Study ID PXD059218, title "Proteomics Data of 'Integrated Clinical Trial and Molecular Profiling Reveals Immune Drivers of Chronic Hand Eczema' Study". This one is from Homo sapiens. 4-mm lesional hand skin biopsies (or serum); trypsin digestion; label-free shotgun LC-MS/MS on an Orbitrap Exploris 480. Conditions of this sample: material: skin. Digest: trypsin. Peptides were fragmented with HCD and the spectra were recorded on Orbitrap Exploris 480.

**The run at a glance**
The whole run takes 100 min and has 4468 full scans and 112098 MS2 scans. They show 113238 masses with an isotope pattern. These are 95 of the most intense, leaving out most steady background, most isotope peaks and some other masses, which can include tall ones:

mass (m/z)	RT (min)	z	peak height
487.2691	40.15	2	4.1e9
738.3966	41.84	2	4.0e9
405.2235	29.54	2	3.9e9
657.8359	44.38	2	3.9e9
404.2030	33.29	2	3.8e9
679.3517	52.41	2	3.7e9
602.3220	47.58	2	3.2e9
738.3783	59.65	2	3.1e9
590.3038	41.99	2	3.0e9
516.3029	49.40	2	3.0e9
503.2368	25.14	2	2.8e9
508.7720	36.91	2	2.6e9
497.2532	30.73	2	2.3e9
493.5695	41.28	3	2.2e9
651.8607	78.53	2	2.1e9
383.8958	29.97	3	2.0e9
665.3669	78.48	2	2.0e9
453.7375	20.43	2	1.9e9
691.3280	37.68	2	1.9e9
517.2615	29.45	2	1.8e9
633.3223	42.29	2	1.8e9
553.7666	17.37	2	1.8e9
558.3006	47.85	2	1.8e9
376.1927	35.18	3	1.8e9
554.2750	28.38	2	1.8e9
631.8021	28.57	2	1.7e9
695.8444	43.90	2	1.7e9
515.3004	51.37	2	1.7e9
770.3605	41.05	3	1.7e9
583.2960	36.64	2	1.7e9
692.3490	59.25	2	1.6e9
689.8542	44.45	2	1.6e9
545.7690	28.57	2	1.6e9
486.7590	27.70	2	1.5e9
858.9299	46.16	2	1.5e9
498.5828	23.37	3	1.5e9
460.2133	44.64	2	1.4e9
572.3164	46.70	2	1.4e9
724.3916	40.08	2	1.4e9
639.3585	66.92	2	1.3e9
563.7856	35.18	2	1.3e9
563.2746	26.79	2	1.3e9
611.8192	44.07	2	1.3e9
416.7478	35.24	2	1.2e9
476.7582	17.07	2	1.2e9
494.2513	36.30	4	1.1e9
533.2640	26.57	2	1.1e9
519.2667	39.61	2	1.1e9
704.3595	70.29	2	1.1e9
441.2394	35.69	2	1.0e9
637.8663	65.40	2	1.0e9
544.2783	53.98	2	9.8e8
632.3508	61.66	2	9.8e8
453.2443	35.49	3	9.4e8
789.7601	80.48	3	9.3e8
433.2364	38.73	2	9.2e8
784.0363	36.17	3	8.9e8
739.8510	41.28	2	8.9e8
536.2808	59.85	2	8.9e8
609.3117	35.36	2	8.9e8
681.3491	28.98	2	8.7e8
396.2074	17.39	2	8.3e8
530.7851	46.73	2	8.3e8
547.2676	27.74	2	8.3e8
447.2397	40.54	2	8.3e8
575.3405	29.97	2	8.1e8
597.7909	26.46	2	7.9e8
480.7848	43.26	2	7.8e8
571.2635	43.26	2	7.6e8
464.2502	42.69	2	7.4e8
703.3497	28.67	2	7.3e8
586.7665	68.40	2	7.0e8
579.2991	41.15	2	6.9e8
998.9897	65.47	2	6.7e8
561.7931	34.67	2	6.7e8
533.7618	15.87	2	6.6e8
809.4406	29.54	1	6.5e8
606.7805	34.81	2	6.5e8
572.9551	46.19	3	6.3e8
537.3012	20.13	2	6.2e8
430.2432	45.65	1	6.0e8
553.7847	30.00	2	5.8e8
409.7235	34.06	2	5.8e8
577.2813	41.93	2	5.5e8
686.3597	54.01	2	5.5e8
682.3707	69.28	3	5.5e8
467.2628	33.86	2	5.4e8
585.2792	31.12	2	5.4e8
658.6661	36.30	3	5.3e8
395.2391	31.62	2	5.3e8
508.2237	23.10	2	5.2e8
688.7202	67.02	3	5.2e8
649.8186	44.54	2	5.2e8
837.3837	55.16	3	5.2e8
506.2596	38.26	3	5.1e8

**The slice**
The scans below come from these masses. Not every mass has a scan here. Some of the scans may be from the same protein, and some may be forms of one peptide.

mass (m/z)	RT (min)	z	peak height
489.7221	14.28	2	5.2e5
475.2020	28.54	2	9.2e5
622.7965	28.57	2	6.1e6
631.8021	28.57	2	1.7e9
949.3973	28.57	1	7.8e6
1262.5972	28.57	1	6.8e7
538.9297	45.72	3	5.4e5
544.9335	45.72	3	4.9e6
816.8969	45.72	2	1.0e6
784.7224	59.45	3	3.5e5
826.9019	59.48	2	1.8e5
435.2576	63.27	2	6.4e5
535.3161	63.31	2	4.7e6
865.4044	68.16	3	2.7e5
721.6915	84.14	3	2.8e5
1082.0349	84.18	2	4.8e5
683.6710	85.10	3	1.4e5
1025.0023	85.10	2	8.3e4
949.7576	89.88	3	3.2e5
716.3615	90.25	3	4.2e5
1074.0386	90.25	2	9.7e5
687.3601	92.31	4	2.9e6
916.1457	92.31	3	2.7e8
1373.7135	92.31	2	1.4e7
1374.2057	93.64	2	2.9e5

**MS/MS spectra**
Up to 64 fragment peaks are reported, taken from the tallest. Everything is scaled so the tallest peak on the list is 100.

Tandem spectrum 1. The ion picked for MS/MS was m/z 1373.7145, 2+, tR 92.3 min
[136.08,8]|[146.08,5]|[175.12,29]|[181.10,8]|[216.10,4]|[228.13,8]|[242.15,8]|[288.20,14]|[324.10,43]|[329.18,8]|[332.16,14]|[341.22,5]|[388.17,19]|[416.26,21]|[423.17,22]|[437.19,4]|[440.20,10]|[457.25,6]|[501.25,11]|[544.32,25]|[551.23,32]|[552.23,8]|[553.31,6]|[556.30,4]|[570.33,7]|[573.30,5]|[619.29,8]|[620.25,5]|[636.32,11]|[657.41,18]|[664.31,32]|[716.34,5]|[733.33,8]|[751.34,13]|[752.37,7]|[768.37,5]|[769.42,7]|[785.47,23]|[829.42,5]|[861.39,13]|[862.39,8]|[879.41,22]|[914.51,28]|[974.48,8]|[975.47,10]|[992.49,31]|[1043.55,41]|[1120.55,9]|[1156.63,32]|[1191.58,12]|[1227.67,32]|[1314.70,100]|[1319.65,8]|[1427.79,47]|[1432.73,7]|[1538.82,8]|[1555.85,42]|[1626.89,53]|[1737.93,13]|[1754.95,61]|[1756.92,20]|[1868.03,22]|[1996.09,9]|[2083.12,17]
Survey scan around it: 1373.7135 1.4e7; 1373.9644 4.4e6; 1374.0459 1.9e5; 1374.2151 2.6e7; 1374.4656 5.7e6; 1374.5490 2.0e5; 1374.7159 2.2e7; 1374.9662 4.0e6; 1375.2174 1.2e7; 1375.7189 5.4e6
Peptide: YC[Carbamidomethyl]VQLSQIQAQISALEEQLQQIR
Certainty: secure, 99%
Identified fragments: imm. Y 136.08 | y(1) 175.12 | internal-SQ 216.10 | internal-VQ 228.13 | internal-QL 242.15 | y(2) 288.20 | b(2) 324.10 | internal-QLS 329.18 | internal-VQL 341.22 | internal-C[Carbamidomethyl]VQ 388.17 | y(3) 416.26 | b(3) 423.17 | internal-C[Carbamidomethyl]VQL 501.25 | y(4) 544.32 | b(4) 551.23 | a(5) 636.32 | y(5) 657.41 | b(5) 664.31 | b(6)-18 733.33 | b(6) 751.34 | y(13)-18^2 769.42 | y(6) 785.47 | b(7)-18 861.39 | b(7)-17 862.39 | b(7) 879.41 | y(7) 914.51 | b(8)-18 974.48 | b(8)-17 975.47 | b(8) 992.49 | y(8) 1043.55 | b(9) 1120.55 | y(9) 1156.63 | b(10) 1191.58 | y(10) 1227.67 | y(11) 1314.70 | b(11) 1319.65 | y(12) 1427.79 | b(12) 1432.73 | y(13)-17 1538.82 | y(13) 1555.85 | y(14) 1626.89 | y(15)-17 1737.93 | y(15) 1754.95 | y(16) 1868.03 | y(17) 1996.09 | y(18) 2083.12

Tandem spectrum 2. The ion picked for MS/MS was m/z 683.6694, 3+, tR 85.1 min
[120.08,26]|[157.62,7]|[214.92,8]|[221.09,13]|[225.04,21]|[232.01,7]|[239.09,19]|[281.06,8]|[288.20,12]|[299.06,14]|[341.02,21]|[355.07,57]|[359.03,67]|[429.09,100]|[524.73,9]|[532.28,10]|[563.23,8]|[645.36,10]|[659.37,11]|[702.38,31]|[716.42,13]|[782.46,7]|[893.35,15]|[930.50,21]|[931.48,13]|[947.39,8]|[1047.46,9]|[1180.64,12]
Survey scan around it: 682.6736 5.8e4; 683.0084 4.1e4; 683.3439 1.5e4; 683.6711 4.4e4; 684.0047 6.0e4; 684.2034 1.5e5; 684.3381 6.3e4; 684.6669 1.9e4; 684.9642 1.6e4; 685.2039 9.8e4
Peptide: TM[Oxidation]WQSQDLLDLGLEDLR
Certainty: probable, 90%
Identified fragments: y(2) 288.20 | y(4) 532.28 | b(4) 563.23 | y(5) 645.36 | y(6) 702.38 | b(7) 893.35 | y(8) 930.50

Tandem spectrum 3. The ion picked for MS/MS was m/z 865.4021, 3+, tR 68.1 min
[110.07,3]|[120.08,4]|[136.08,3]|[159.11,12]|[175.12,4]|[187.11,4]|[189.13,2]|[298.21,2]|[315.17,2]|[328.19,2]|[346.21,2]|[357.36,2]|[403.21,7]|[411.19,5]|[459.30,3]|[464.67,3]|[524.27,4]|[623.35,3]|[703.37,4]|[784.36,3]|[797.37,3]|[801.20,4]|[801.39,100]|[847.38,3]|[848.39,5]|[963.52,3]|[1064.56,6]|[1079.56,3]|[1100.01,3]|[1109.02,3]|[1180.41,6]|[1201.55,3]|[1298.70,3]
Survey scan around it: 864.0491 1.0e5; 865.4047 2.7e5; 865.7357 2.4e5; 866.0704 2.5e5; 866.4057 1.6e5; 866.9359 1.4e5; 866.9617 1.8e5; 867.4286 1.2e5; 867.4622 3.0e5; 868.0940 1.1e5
Peptide: SVQM[Oxidation]M[Oxidation]TQSHSFSFTFLEDLQAK
Certainty: probable, 90%
Identified fragments: imm. H 110.07 | imm. F 120.08 | a(2) 159.11 | b(2) 187.11 | b(3) 315.17 | y(3) 346.21 | y(4) 459.30 | y(9)-17^2 524.27 | y(6) 703.37 | y(8) 963.52 | y(9) 1064.56

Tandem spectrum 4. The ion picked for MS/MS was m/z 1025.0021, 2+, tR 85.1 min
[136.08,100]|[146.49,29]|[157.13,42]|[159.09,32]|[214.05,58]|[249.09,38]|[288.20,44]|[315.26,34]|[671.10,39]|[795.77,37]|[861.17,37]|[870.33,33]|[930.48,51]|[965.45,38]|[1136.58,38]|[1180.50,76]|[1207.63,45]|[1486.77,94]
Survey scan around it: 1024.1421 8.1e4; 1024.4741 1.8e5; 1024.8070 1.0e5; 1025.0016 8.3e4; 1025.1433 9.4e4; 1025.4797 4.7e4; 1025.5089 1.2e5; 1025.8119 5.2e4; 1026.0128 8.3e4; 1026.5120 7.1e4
Peptide: TM[Oxidation]WQSQDLLDLGLEDLR
Certainty: probable, 90%
Identified fragments: imm. W 159.09 | b(2) 249.09 | y(2) 288.20 | y(8) 930.48 | y(13) 1486.77

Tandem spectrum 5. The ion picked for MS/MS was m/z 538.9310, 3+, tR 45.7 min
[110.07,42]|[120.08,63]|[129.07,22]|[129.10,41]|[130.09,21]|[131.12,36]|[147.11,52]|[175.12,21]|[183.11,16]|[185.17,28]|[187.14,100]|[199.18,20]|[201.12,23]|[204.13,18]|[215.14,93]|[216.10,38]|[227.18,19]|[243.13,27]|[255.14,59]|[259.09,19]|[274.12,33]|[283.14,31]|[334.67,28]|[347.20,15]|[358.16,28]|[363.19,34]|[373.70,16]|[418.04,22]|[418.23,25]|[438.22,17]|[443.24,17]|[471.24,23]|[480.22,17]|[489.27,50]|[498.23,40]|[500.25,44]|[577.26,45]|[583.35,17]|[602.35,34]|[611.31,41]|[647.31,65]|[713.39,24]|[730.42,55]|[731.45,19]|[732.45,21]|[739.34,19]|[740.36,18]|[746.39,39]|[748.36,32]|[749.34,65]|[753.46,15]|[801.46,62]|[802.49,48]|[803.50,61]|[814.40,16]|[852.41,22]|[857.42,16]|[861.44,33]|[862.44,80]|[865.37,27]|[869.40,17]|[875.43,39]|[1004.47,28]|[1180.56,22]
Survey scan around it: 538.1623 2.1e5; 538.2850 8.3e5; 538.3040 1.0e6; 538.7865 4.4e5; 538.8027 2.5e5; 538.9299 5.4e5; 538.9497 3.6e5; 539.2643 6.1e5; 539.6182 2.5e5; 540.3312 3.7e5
Peptide: GAT[Dehydrated]ASQLEEVFHSEK
Certainty: uncertain, 45%
Not ruled out: GATAS[Dehydrated]QLEEVFHSEK, uncertain, 40%; other, outside chance, 15%
Positional isomers that this scan does not fully resolve.
Identified fragments (best match): imm. H 110.07 | imm. F 120.08 | b(2) 129.07 | y(1)-18 129.10 | y(1)-17 130.09 | y(1) 147.11 | a(4) 255.14 | b(4) 283.14 | internal-EEV 358.16 | y(3) 363.19 | y(6)^2 373.70 | y(7)^2 438.22 | internal-LEEV 471.24 | b(6)-18 480.22 | b(6) 498.23 | y(4) 500.25 | b(7) 611.31 | y(5) 647.31 | b(8) 740.36 | y(6) 746.39 | y(7)-18 857.42 | b(9) 869.40 | y(7) 875.43 | y(8) 1004.47

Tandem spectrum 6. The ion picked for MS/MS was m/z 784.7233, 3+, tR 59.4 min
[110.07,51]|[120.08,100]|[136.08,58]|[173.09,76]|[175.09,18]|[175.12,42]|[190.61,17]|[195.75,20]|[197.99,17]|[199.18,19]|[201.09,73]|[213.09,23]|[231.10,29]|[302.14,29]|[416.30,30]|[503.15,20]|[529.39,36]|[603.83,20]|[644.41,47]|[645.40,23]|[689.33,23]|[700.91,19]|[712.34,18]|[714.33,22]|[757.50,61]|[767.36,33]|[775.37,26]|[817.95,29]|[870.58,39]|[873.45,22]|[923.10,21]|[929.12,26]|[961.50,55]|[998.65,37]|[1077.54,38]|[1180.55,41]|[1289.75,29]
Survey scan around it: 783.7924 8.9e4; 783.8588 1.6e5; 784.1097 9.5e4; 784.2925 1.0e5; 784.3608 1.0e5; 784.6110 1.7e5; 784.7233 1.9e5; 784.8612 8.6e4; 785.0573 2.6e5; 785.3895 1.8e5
Peptide: AETEC[Carbamidomethyl]QNTEYQQLLDIKIR
Certainty: secure, 99%
Identified fragments: imm. Y 136.08 | a(2) 173.09 | y(1) 175.12 | b(2) 201.09 | internal-ET-18 213.09 | internal-ET 231.10 | b(3) 302.14 | y(3) 416.30 | y(4) 529.39 | y(5) 644.41 | y(11)-18^2 700.91 | y(6) 757.50 | y(7) 870.58 | y(15)^2 961.50 | y(8) 998.65 | y(10) 1289.75

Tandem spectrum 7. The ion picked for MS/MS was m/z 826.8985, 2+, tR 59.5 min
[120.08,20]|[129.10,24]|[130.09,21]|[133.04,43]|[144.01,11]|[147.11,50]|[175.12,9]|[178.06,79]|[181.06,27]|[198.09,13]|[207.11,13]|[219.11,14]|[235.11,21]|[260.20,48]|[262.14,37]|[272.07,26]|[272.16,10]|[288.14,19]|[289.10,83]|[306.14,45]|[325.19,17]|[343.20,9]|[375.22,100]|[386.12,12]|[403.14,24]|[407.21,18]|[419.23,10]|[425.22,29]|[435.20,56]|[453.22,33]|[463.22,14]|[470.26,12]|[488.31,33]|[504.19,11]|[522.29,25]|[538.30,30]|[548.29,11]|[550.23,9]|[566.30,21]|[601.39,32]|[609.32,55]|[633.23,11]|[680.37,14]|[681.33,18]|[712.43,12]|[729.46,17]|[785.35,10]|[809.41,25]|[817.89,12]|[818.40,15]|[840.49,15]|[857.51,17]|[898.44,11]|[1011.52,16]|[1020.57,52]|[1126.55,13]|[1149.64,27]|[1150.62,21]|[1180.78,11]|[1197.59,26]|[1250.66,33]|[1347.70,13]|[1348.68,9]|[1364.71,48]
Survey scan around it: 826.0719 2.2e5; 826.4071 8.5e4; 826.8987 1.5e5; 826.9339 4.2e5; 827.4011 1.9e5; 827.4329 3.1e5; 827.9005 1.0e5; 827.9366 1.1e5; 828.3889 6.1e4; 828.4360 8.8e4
Peptide: C[Carbamidomethyl]QNTEYQQLLDIK
Certainty: secure, 99%
Identified fragments: y(1)-18 129.10 | y(1)-17 130.09 | a(1) 133.04 | y(1) 147.11 | y(2) 260.20 | b(2)-17 272.07 | b(2) 289.10 | y(3) 375.22 | b(3)-17 386.12 | b(3) 403.14 | internal-QLLD 470.26 | y(4) 488.31 | b(4) 504.19 | y(5) 601.39 | b(5) 633.23 | y(6)-17 712.43 | y(6) 729.46 | precursor-18^2 817.89 | precursor-18^2 isotope 818.40 | y(7)-17 840.49 | y(7) 857.51 | y(8) 1020.57 | y(10) 1250.66 | y(11) 1364.71

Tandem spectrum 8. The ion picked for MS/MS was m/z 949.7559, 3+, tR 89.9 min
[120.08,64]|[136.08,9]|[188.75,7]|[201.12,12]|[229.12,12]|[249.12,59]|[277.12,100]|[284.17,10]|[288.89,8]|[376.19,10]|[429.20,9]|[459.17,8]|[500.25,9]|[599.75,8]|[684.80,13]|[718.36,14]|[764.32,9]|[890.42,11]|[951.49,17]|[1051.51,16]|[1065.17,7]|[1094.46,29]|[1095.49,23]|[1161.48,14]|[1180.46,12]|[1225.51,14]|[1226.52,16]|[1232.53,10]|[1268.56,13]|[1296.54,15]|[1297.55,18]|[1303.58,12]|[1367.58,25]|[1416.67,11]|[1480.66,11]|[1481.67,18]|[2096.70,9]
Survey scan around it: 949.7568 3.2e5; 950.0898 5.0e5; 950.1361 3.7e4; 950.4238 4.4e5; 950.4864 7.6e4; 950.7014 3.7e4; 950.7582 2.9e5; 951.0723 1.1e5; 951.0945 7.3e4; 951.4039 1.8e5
Peptide: FEVEDGYDLEAVLAAMGM[Oxidation]GDAFSEHK
Certainty: probable, 90%
Identified fragments: imm. F 120.08 | imm. Y 136.08 | internal-EV-28 201.12 | internal-EV 229.12 | a(2) 249.12 | b(2) 277.12 | y(2) 284.17 | b(3) 376.19 | internal-DLEA 429.20 | y(4) 500.25 | y(6) 718.36 | y(17)^2 890.42 | y(10) 1094.46 | y(11) 1225.51 | y(11) isotope 1226.52 | b(11) 1268.56 | y(12) 1296.54 | y(12) isotope 1297.55 | y(13)-64 1303.58 | b(12) 1367.58 | y(14)-64 1416.67 | b(13) 1480.66 | b(13) isotope 1481.67

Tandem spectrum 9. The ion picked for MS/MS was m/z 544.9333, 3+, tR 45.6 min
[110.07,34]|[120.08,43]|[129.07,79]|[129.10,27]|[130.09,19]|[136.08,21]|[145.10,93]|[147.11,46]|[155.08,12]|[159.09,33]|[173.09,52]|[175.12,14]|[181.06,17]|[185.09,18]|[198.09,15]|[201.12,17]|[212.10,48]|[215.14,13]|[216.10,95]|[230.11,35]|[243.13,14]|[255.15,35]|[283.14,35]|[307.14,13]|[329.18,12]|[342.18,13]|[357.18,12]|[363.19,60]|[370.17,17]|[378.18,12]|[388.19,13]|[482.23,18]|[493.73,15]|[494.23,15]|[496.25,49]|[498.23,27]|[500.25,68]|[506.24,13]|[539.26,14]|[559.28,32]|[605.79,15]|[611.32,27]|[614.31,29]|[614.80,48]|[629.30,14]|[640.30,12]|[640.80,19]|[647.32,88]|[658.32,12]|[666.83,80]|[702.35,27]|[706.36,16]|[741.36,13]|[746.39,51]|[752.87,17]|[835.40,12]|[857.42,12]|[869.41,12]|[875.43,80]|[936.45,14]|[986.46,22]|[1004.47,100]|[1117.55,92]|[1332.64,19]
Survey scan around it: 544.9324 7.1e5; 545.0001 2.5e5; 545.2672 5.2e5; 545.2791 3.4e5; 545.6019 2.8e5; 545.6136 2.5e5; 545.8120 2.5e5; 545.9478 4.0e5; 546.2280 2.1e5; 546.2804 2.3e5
Peptide: GATASQLEEVFHSEK
Certainty: secure, 99%
Identified fragments: imm. H 110.07 | imm. F 120.08 | b(2) 129.07 | y(1)-18 129.10 | y(1)-17 130.09 | y(1) 147.11 | y(3)-18^2 173.09 | internal-SQ-18 198.09 | b(3)-18 212.10 | internal-LE-28 215.14 | internal-SQ 216.10 | b(3) 230.11 | internal-LE 243.13 | b(4)-18 283.14 | internal-SQL 329.18 | y(3) 363.19 | b(5)-18 370.17 | b(5) 388.19 | y(4)-18 482.23 | y(8)-18^2 493.73 | y(8)-18^2 isotope 494.23 | b(6)-18 498.23 | y(4) 500.25 | precursor-17^3 539.26 | y(9)^2 559.28 | b(7)-18 611.32 | y(10)-18^2 614.31 | y(10)-17^2 614.80 | y(5)-18 629.30 | y(5) 647.32 | y(11)^2 666.83 | y(12)^2 702.35 | y(6) 746.39 | y(13)^2 752.87 | y(7)-18 857.42 | b(9)-18 869.41 | y(7) 875.43 | y(8)-18 986.46 | y(8) 1004.47 | y(9) 1117.55 | y(11) 1332.64
Apparently also in the isolation window: VNQIGSVTESIQAC[Carbamidomethyl]K/3 at m/z 545.28, with y(2) 307.14 | b(3) 342.18 | y(3) 378.18 | y(4) 506.24 | y(6) 706.36 | y(7) 835.40 | y(8) 936.45

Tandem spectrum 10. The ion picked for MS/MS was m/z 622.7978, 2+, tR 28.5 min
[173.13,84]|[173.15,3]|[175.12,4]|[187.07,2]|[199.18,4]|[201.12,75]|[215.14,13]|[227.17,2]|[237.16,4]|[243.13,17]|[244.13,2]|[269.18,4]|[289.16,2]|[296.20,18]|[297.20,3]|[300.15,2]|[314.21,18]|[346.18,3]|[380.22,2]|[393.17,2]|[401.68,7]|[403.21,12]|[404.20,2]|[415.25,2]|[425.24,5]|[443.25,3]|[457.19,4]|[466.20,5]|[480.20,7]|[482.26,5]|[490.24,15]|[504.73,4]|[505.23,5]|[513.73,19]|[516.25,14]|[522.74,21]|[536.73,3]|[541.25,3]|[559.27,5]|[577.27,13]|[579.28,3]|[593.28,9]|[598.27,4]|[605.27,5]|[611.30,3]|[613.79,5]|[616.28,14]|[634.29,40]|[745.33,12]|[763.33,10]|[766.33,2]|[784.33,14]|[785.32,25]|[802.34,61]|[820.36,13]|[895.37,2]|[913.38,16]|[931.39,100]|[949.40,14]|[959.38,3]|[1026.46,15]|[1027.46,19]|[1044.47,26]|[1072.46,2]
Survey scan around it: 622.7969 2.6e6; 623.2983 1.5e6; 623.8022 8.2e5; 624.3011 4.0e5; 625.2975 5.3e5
Peptide: SLLEGE[Dehydrated]GSSGGGGR
Certainty: uncertain, 45%
Not ruled out: SLLEGEGS[Dehydrated]SGGGGR, outside chance, 20%; other, outside chance, 35%
Positional isomers that this scan does not fully resolve.
Identified fragments (best match): a(2) 173.13 | y(1) 175.12 | internal-EG 187.07 | internal-LL-28 199.18 | b(2) 201.12 | internal-LE-28 215.14 | internal-LL 227.17 | internal-LE 243.13 | y(3) 289.16 | b(3)-18 296.20 | b(3) 314.21 | y(4) 346.18 | y(10)^2 401.68 | y(5) 403.21 | b(4)-18 425.24 | b(4) 443.25 | y(11)-18^2 457.19 | y(11)^2 466.20 | b(5)-18 482.26 | y(6) 490.24 | y(12)-18^2 513.73 | y(12)^2 522.74 | y(7) 577.27 | y(13)^2 579.28 | b(6) 611.30 | precursor-18^2 613.79 | y(8)-18 616.28 | y(8) 634.29 | y(9) 745.33 | y(10)-18 784.33 | y(10)-17 785.32 | y(10) 802.34 | y(11)-18 913.38 | y(11) 931.39 | y(12)-18 1026.46 | y(12) 1044.47

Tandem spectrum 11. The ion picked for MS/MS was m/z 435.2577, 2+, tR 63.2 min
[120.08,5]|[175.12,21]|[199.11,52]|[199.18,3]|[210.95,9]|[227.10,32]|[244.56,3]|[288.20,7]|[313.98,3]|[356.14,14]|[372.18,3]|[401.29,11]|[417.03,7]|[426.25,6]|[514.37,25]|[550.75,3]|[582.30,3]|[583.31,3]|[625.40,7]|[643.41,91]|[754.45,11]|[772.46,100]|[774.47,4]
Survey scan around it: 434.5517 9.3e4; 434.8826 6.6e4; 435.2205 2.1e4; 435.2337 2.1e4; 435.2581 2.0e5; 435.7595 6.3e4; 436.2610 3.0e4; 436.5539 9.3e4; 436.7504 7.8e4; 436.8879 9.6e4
Peptide: PEELLLR
Certainty: secure, 98%
Identified fragments: y(1) 175.12 | a(2) 199.11 | b(2) 227.10 | y(2) 288.20 | b(3) 356.14 | internal-EEL 372.18 | y(3) 401.29 | precursor-18^2 426.25 | y(4) 514.37 | y(5)-18 625.40 | y(5) 643.41 | y(6)-18 754.45 | y(6) 772.46

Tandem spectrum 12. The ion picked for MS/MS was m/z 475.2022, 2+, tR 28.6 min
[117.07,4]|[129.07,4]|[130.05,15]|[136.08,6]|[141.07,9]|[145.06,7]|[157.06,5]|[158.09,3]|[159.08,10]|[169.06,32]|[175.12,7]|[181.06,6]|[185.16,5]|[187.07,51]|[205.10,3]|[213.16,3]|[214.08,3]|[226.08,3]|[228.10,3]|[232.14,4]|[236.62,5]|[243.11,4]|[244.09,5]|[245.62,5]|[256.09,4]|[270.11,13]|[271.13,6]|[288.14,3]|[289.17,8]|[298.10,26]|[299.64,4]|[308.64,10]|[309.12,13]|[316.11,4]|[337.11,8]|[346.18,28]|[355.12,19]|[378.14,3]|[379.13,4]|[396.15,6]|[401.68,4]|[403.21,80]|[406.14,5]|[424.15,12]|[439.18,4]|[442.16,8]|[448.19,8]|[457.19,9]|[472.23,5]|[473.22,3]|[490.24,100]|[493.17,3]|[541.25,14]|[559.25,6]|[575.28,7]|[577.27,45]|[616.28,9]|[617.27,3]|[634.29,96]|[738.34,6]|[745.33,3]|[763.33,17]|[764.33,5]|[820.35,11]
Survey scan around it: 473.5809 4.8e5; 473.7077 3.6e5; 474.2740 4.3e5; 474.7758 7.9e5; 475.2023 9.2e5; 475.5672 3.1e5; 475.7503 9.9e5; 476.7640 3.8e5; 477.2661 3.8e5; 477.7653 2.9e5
Peptide: EGEGSSGGGGR
Certainty: secure, 99%
Identified fragments: internal-GS-28 117.07 | internal-GS 145.06 | y(1)-17 158.09 | a(2) 159.08 | b(2)-18 169.06 | y(1) 175.12 | b(2) 187.07 | internal-GEG-18 226.08 | y(2) 232.14 | y(6)-18^2 236.62 | internal-GEG 244.09 | y(6)^2 245.62 | b(3)-18 298.10 | y(8)-18^2 308.64 | b(3) 316.11 | y(4) 346.18 | b(4)-18 355.12 | y(10)-18^2 401.68 | y(5) 403.21 | b(5)-18 442.16 | y(6)-18 472.23 | y(6)-17 473.22 | y(6) 490.24 | y(7)-18 559.25 | y(7) 577.27 | y(8)-18 616.28 | y(8) 634.29 | y(9)-18 745.33 | y(9) 763.33 | y(10) 820.35

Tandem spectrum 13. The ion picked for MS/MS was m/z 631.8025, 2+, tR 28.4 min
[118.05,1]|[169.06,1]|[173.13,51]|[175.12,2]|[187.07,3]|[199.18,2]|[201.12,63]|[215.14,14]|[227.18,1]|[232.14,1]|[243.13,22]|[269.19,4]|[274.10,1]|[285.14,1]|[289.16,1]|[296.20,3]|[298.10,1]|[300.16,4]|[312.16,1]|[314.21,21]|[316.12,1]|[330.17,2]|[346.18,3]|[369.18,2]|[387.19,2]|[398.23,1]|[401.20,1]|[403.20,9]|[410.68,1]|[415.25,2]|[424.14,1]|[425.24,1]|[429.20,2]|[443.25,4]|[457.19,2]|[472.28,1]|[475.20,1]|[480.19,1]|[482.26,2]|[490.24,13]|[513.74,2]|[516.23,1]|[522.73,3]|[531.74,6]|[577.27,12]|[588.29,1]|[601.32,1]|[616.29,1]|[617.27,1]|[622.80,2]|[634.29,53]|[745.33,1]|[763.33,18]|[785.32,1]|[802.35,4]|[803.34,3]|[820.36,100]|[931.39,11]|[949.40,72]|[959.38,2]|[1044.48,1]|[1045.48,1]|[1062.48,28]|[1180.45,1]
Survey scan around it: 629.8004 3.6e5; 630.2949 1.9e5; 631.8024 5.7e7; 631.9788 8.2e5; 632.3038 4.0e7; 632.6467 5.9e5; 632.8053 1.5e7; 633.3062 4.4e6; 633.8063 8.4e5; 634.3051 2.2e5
Against scan 12, the neutral mass is about 313.20 Da heavier. The peaks in common include scan 12's y(2), y(4), y(5), y(6), y(7), y(8), y(9) and y(10).
Peptide: SLLEGEGSSGGGGR
Certainty: secure, 99%
Identified fragments: internal-EG-18 169.06 | a(2) 173.13 | y(1) 175.12 | internal-EG 187.07 | internal-LL-28 199.18 | b(2) 201.12 | internal-LE-28 215.14 | internal-LL 227.18 | y(2) 232.14 | internal-LE 243.13 | internal-EGS 274.10 | y(3) 289.16 | b(3)-18 296.20 | internal-EGE-18 298.10 | internal-LEG 300.16 | b(3) 314.21 | internal-EGE 316.12 | y(4) 346.18 | y(5) 403.20 | y(10)^2 410.68 | a(4) 415.25 | b(4)-18 425.24 | internal-LEGE 429.20 | b(4) 443.25 | y(11)^2 475.20 | b(5)-18 482.26 | y(6) 490.24 | y(12)-18^2 522.73 | y(12)^2 531.74 | y(7) 577.27 | y(13)^2 588.29 | precursor-18^2 622.80 | y(8) 634.29 | y(9)-18 745.33 | y(9) 763.33 | y(10)-18 802.35 | y(10) 820.36 | y(11)-18 931.39 | y(11) 949.40 | y(12)-18 1044.48 | y(12)-18 isotope 1045.48 | y(12) 1062.48

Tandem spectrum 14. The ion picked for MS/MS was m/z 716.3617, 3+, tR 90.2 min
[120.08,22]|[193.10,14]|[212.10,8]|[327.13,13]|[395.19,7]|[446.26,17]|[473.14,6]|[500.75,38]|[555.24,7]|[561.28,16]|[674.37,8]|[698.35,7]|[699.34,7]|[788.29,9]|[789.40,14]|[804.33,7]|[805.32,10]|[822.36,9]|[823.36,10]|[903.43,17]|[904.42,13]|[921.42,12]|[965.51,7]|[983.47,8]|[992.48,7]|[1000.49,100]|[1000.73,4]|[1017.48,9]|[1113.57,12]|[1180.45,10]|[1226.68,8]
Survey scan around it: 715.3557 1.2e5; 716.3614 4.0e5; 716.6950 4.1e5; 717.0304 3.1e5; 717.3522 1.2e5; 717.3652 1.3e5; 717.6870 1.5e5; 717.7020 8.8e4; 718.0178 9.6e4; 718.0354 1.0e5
Peptide: NNDLSMFVLLPNDIDGLEK
Certainty: secure, 99%
Identified fragments: imm. F 120.08 | internal-PN 212.10 | internal-PND 327.13 | y(4) 446.26 | y(9)^2 500.75 | internal-PNDID 555.24 | y(5) 561.28 | y(6) 674.37 | y(7) 789.40 | b(7)-18 804.33 | b(7)-17 805.32 | b(7) 822.36 | y(8) 903.43 | b(8) 921.42 | y(9)-17 983.47 | y(9) 1000.49 | b(9)-17 1017.48 | y(10) 1113.57 | y(11) 1226.68

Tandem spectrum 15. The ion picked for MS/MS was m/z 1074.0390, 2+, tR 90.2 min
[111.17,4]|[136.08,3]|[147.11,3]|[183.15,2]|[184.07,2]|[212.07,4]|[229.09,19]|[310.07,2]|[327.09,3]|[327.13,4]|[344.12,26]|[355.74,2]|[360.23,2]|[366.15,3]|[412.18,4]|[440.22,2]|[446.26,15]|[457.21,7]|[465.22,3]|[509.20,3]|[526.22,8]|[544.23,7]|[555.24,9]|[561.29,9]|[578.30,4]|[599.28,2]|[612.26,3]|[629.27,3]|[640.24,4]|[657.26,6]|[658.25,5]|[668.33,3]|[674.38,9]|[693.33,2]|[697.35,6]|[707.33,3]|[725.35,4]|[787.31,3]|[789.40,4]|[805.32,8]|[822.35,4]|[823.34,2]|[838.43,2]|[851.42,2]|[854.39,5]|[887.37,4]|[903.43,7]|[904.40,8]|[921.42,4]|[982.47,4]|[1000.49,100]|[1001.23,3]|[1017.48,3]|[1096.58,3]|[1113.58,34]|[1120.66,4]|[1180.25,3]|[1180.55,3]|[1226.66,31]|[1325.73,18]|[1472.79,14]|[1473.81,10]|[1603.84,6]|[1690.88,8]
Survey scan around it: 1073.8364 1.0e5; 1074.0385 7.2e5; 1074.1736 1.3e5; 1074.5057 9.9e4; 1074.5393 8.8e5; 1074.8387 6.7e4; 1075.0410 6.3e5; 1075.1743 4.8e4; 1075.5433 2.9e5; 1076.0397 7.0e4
The same neutral mass as scan 14, at another charge and at about the same time. Recurring here: that scan's y(4), y(5), y(6), y(7), y(8), y(9), y(10) and y(11).
Peptide: NNDLSMFVLLPNDIDGLEK
Certainty: secure, 99%
Identified fragments: y(1) 147.11 | b(2)-17 212.07 | b(2) 229.09 | b(3)-17 327.09 | internal-PND 327.13 | b(3) 344.12 | internal-FVL 360.23 | internal-SMF 366.15 | y(4) 446.26 | b(4) 457.21 | internal-SMFV 465.22 | b(5)-18 526.22 | b(5) 544.23 | internal-PNDID 555.24 | y(5) 561.29 | b(6)-18 657.26 | b(6)-17 658.25 | y(6) 674.38 | y(7) 789.40 | b(7)-17 805.32 | b(7) 822.35 | y(8) 903.43 | b(8)-17 904.40 | b(8) 921.42 | y(9)-18 982.47 | y(9) 1000.49 | b(9)-17 1017.48 | y(10) 1113.58 | y(11) 1226.66 | y(12) 1325.73 | y(13) 1472.79 | y(14) 1603.84 | y(15) 1690.88

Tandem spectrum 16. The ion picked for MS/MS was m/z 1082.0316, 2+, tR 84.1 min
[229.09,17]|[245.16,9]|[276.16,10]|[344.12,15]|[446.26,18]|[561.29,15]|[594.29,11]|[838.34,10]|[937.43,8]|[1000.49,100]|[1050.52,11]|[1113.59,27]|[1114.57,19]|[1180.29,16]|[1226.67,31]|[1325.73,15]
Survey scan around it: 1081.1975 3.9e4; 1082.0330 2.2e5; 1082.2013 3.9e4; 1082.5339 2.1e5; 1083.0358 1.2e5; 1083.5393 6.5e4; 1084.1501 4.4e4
Relative to scan 15, this peptide measures about 15.99 Da heavier. Shared peaks include scan 15's b(2), b(3), y(4), y(5), y(9), y(10), y(11) and y(12). Moved by the same mass: scan 15's b(7) to 838.34.
Peptide: NNDLSM[Oxidation]FVLLPNDIDGLEK
Certainty: secure, 99%
Identified fragments: b(2) 229.09 | y(2) 276.16 | b(3) 344.12 | y(4) 446.26 | y(5) 561.29 | b(7) 838.34 | y(9) 1000.49 | y(10) 1113.59 | y(11) 1226.67 | y(12) 1325.73

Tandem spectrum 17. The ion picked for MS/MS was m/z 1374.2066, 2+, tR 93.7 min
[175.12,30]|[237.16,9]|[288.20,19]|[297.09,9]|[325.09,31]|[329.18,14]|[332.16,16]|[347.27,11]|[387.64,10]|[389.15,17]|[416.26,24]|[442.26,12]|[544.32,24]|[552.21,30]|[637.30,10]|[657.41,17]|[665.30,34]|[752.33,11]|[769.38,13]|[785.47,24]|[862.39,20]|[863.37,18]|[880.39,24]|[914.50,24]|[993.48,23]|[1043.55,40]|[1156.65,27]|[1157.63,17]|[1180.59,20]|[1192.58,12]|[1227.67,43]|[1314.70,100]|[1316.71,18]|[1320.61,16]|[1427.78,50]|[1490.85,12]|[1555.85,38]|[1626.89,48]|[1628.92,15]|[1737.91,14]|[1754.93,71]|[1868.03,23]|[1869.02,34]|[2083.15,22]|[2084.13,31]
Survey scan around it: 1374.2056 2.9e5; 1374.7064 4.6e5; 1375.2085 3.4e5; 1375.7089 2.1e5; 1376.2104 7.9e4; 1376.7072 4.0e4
Relative to scan 1, the neutral mass is about 0.98 Da heavier. The peaks in common include scan 1's y(10), y(11), y(12), y(13), y(14), y(15), y(16) and y(18). Moved by the same mass: scan 1's b(4) to 552.21, b(5) to 665.30, b(6) to 752.33, b(7) to 880.39, b(8) to 993.48.
Peptide: YC[Carbamidomethyl]VQ[Deamidated]LSQIQAQISALEEQLQQIR
Certainty: uncertain, 55%
Not ruled out: other, uncertain, 45%
Identified fragments: y(1) 175.12 | y(2) 288.20 | y(3) 416.26 | y(4) 544.32 | b(4) 552.21 | y(5) 657.41 | b(5) 665.30 | b(6) 752.33 | y(6) 785.47 | b(7)-18 862.39 | b(7)-17 863.37 | b(7) 880.39 | y(7) 914.50 | b(8) 993.48 | y(8) 1043.55 | y(9) 1156.65 | b(10) 1192.58 | y(10) 1227.67 | y(11) 1314.70 | b(11) 1320.61 | y(12) 1427.78 | y(13) 1555.85 | y(14) 1626.89 | y(15)-17 1737.91 | y(15) 1754.93 | y(16) 1868.03 | y(16) isotope 1869.02 | y(18) 2083.15

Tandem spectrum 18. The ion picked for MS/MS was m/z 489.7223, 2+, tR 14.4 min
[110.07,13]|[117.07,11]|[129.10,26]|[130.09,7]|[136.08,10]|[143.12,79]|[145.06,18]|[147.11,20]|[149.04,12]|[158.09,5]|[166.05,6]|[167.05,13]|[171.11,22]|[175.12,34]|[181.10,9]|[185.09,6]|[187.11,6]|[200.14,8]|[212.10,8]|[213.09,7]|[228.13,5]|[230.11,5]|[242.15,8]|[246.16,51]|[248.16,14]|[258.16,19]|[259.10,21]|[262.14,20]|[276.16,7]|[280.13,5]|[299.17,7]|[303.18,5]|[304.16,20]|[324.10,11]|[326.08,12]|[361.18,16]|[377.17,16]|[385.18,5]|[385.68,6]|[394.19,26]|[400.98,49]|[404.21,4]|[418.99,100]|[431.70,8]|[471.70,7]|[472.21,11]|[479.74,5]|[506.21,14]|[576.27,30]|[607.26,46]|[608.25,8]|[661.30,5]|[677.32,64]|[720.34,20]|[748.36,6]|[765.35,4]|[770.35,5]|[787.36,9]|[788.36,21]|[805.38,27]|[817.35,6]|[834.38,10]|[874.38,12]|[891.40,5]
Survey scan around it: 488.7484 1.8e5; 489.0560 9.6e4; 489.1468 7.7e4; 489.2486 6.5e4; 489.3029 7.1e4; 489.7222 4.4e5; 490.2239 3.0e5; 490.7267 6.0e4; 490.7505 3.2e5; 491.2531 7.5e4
Peptide: SGNLTEDDK
Certainty: secure, 99%
Identified fragments: a(2) 117.07 | y(1)-18 129.10 | y(1)-17 130.09 | b(2) 145.06 | y(1) 147.11 | b(3) 259.10 | y(2) 262.14 | y(3) 377.17 | y(4) 506.21 | y(5) 607.26 | y(6) 720.34 | y(7)-17 817.35 | y(7) 834.38 | y(8)-17 874.38 | y(8) 891.40

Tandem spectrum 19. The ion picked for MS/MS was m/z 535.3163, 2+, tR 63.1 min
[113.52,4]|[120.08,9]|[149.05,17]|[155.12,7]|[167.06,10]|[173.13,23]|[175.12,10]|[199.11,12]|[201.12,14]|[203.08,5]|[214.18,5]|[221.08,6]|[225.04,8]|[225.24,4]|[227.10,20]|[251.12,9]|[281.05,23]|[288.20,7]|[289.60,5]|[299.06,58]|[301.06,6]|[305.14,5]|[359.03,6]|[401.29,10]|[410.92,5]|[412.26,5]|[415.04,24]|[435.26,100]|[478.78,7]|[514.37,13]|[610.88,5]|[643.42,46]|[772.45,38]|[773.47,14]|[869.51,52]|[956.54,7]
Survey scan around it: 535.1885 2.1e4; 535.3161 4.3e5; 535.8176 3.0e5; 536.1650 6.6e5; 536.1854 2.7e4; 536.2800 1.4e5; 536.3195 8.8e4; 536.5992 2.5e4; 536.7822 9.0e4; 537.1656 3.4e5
Against scan 11, this peptide measures about 200.12 Da heavier. The peaks in common include scan 11's y(1), y(2), y(3), y(4), y(5) and y(6).
Peptide: LSPEELLLR
Certainty: secure, 99%
Identified fragments: a(2) 173.13 | y(1) 175.12 | internal-PE-28 199.11 | b(2) 201.12 | internal-PE 227.10 | y(2) 288.20 | y(3) 401.29 | y(7)^2 435.26 | y(8)^2 478.78 | y(4) 514.37 | y(5) 643.42 | y(6) 772.45 | y(7) 869.51 | y(8) 956.54

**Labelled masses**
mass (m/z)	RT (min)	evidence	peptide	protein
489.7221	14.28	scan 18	SGNLTEDDK	PLS3
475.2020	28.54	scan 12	EGEGSSGGGGR	KRT10 (or a close relative)
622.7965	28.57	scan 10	SLLEGE[Dehydrated]GSSGGGGR (only a guess)	KRT10 (or a close relative), if the peptide is right
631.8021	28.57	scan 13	SLLEGEGSSGGGGR	KRT10 (or a close relative)
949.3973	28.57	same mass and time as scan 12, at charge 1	EGEGSSGGGGR	KRT10 (or a close relative)
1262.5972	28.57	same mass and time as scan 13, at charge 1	SLLEGEGSSGGGGR	KRT10 (or a close relative)
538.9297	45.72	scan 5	GAT[Dehydrated]ASQLEEVFHSEK (site uncertain)	SERPINB13
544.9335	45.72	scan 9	GATASQLEEVFHSEK	SERPINB13
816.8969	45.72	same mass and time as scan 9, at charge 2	GATASQLEEVFHSEK	SERPINB13
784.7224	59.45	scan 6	AETEC[Carbamidomethyl]QNTEYQQLLDIKIR	KRT10 (or a close relative)
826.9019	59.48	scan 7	C[Carbamidomethyl]QNTEYQQLLDIK	KRT10 (or a close relative)
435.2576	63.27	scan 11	PEELLLR	PLS3 (or a close relative)
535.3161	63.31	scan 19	LSPEELLLR	PLS3 (or a close relative)
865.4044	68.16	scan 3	SVQM[Oxidation]M[Oxidation]TQSHSFSFTFLEDLQAK	SERPINB13
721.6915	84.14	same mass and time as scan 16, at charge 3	NNDLSM[Oxidation]FVLLPNDIDGLEK	SERPINB13
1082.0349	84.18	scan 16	NNDLSM[Oxidation]FVLLPNDIDGLEK	SERPINB13
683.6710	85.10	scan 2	TM[Oxidation]WQSQDLLDLGLEDLR	OASL
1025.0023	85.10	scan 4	TM[Oxidation]WQSQDLLDLGLEDLR	OASL
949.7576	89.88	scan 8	FEVEDGYDLEAVLAAMGM[Oxidation]GDAFSEHK	SERPINB13
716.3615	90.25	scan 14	NNDLSMFVLLPNDIDGLEK	SERPINB13
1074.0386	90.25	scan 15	NNDLSMFVLLPNDIDGLEK	SERPINB13
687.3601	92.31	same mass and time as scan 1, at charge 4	YC[Carbamidomethyl]VQLSQIQAQISALEEQLQQIR	KRT10 (or a close relative)
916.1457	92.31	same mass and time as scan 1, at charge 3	YC[Carbamidomethyl]VQLSQIQAQISALEEQLQQIR	KRT10 (or a close relative)
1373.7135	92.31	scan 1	YC[Carbamidomethyl]VQLSQIQAQISALEEQLQQIR	KRT10 (or a close relative)
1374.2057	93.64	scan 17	YC[Carbamidomethyl]VQ[Deamidated]LSQIQAQISALEEQLQQIR (uncertain)	KRT10 (or a close relative), if the peptide is right

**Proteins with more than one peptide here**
- Scans 1, 6, 7, 12 and 13: 5 peptides of Keratin, type I cytoskeletal 10 (KRT10, P13645). These scans cover residues 400-441 and 451-464 of its 584 residues. Scans 10 and 17 may belong here too.
- Scans 3, 5, 8, 9, 14, 15 and 16: 4 peptides of Serpin B13 (SERPINB13, Q9UIV8). These scans cover residues 47-61, 210-231, 239-257 and 288-313 of its 391 residues.
- Scans 11, 18 and 19: 3 peptides of Plastin-3 (PLS3, P13797). These scans cover residues 267-275 and 574-582 of its 630 residues. 2 of the peptides could also come from a close relative.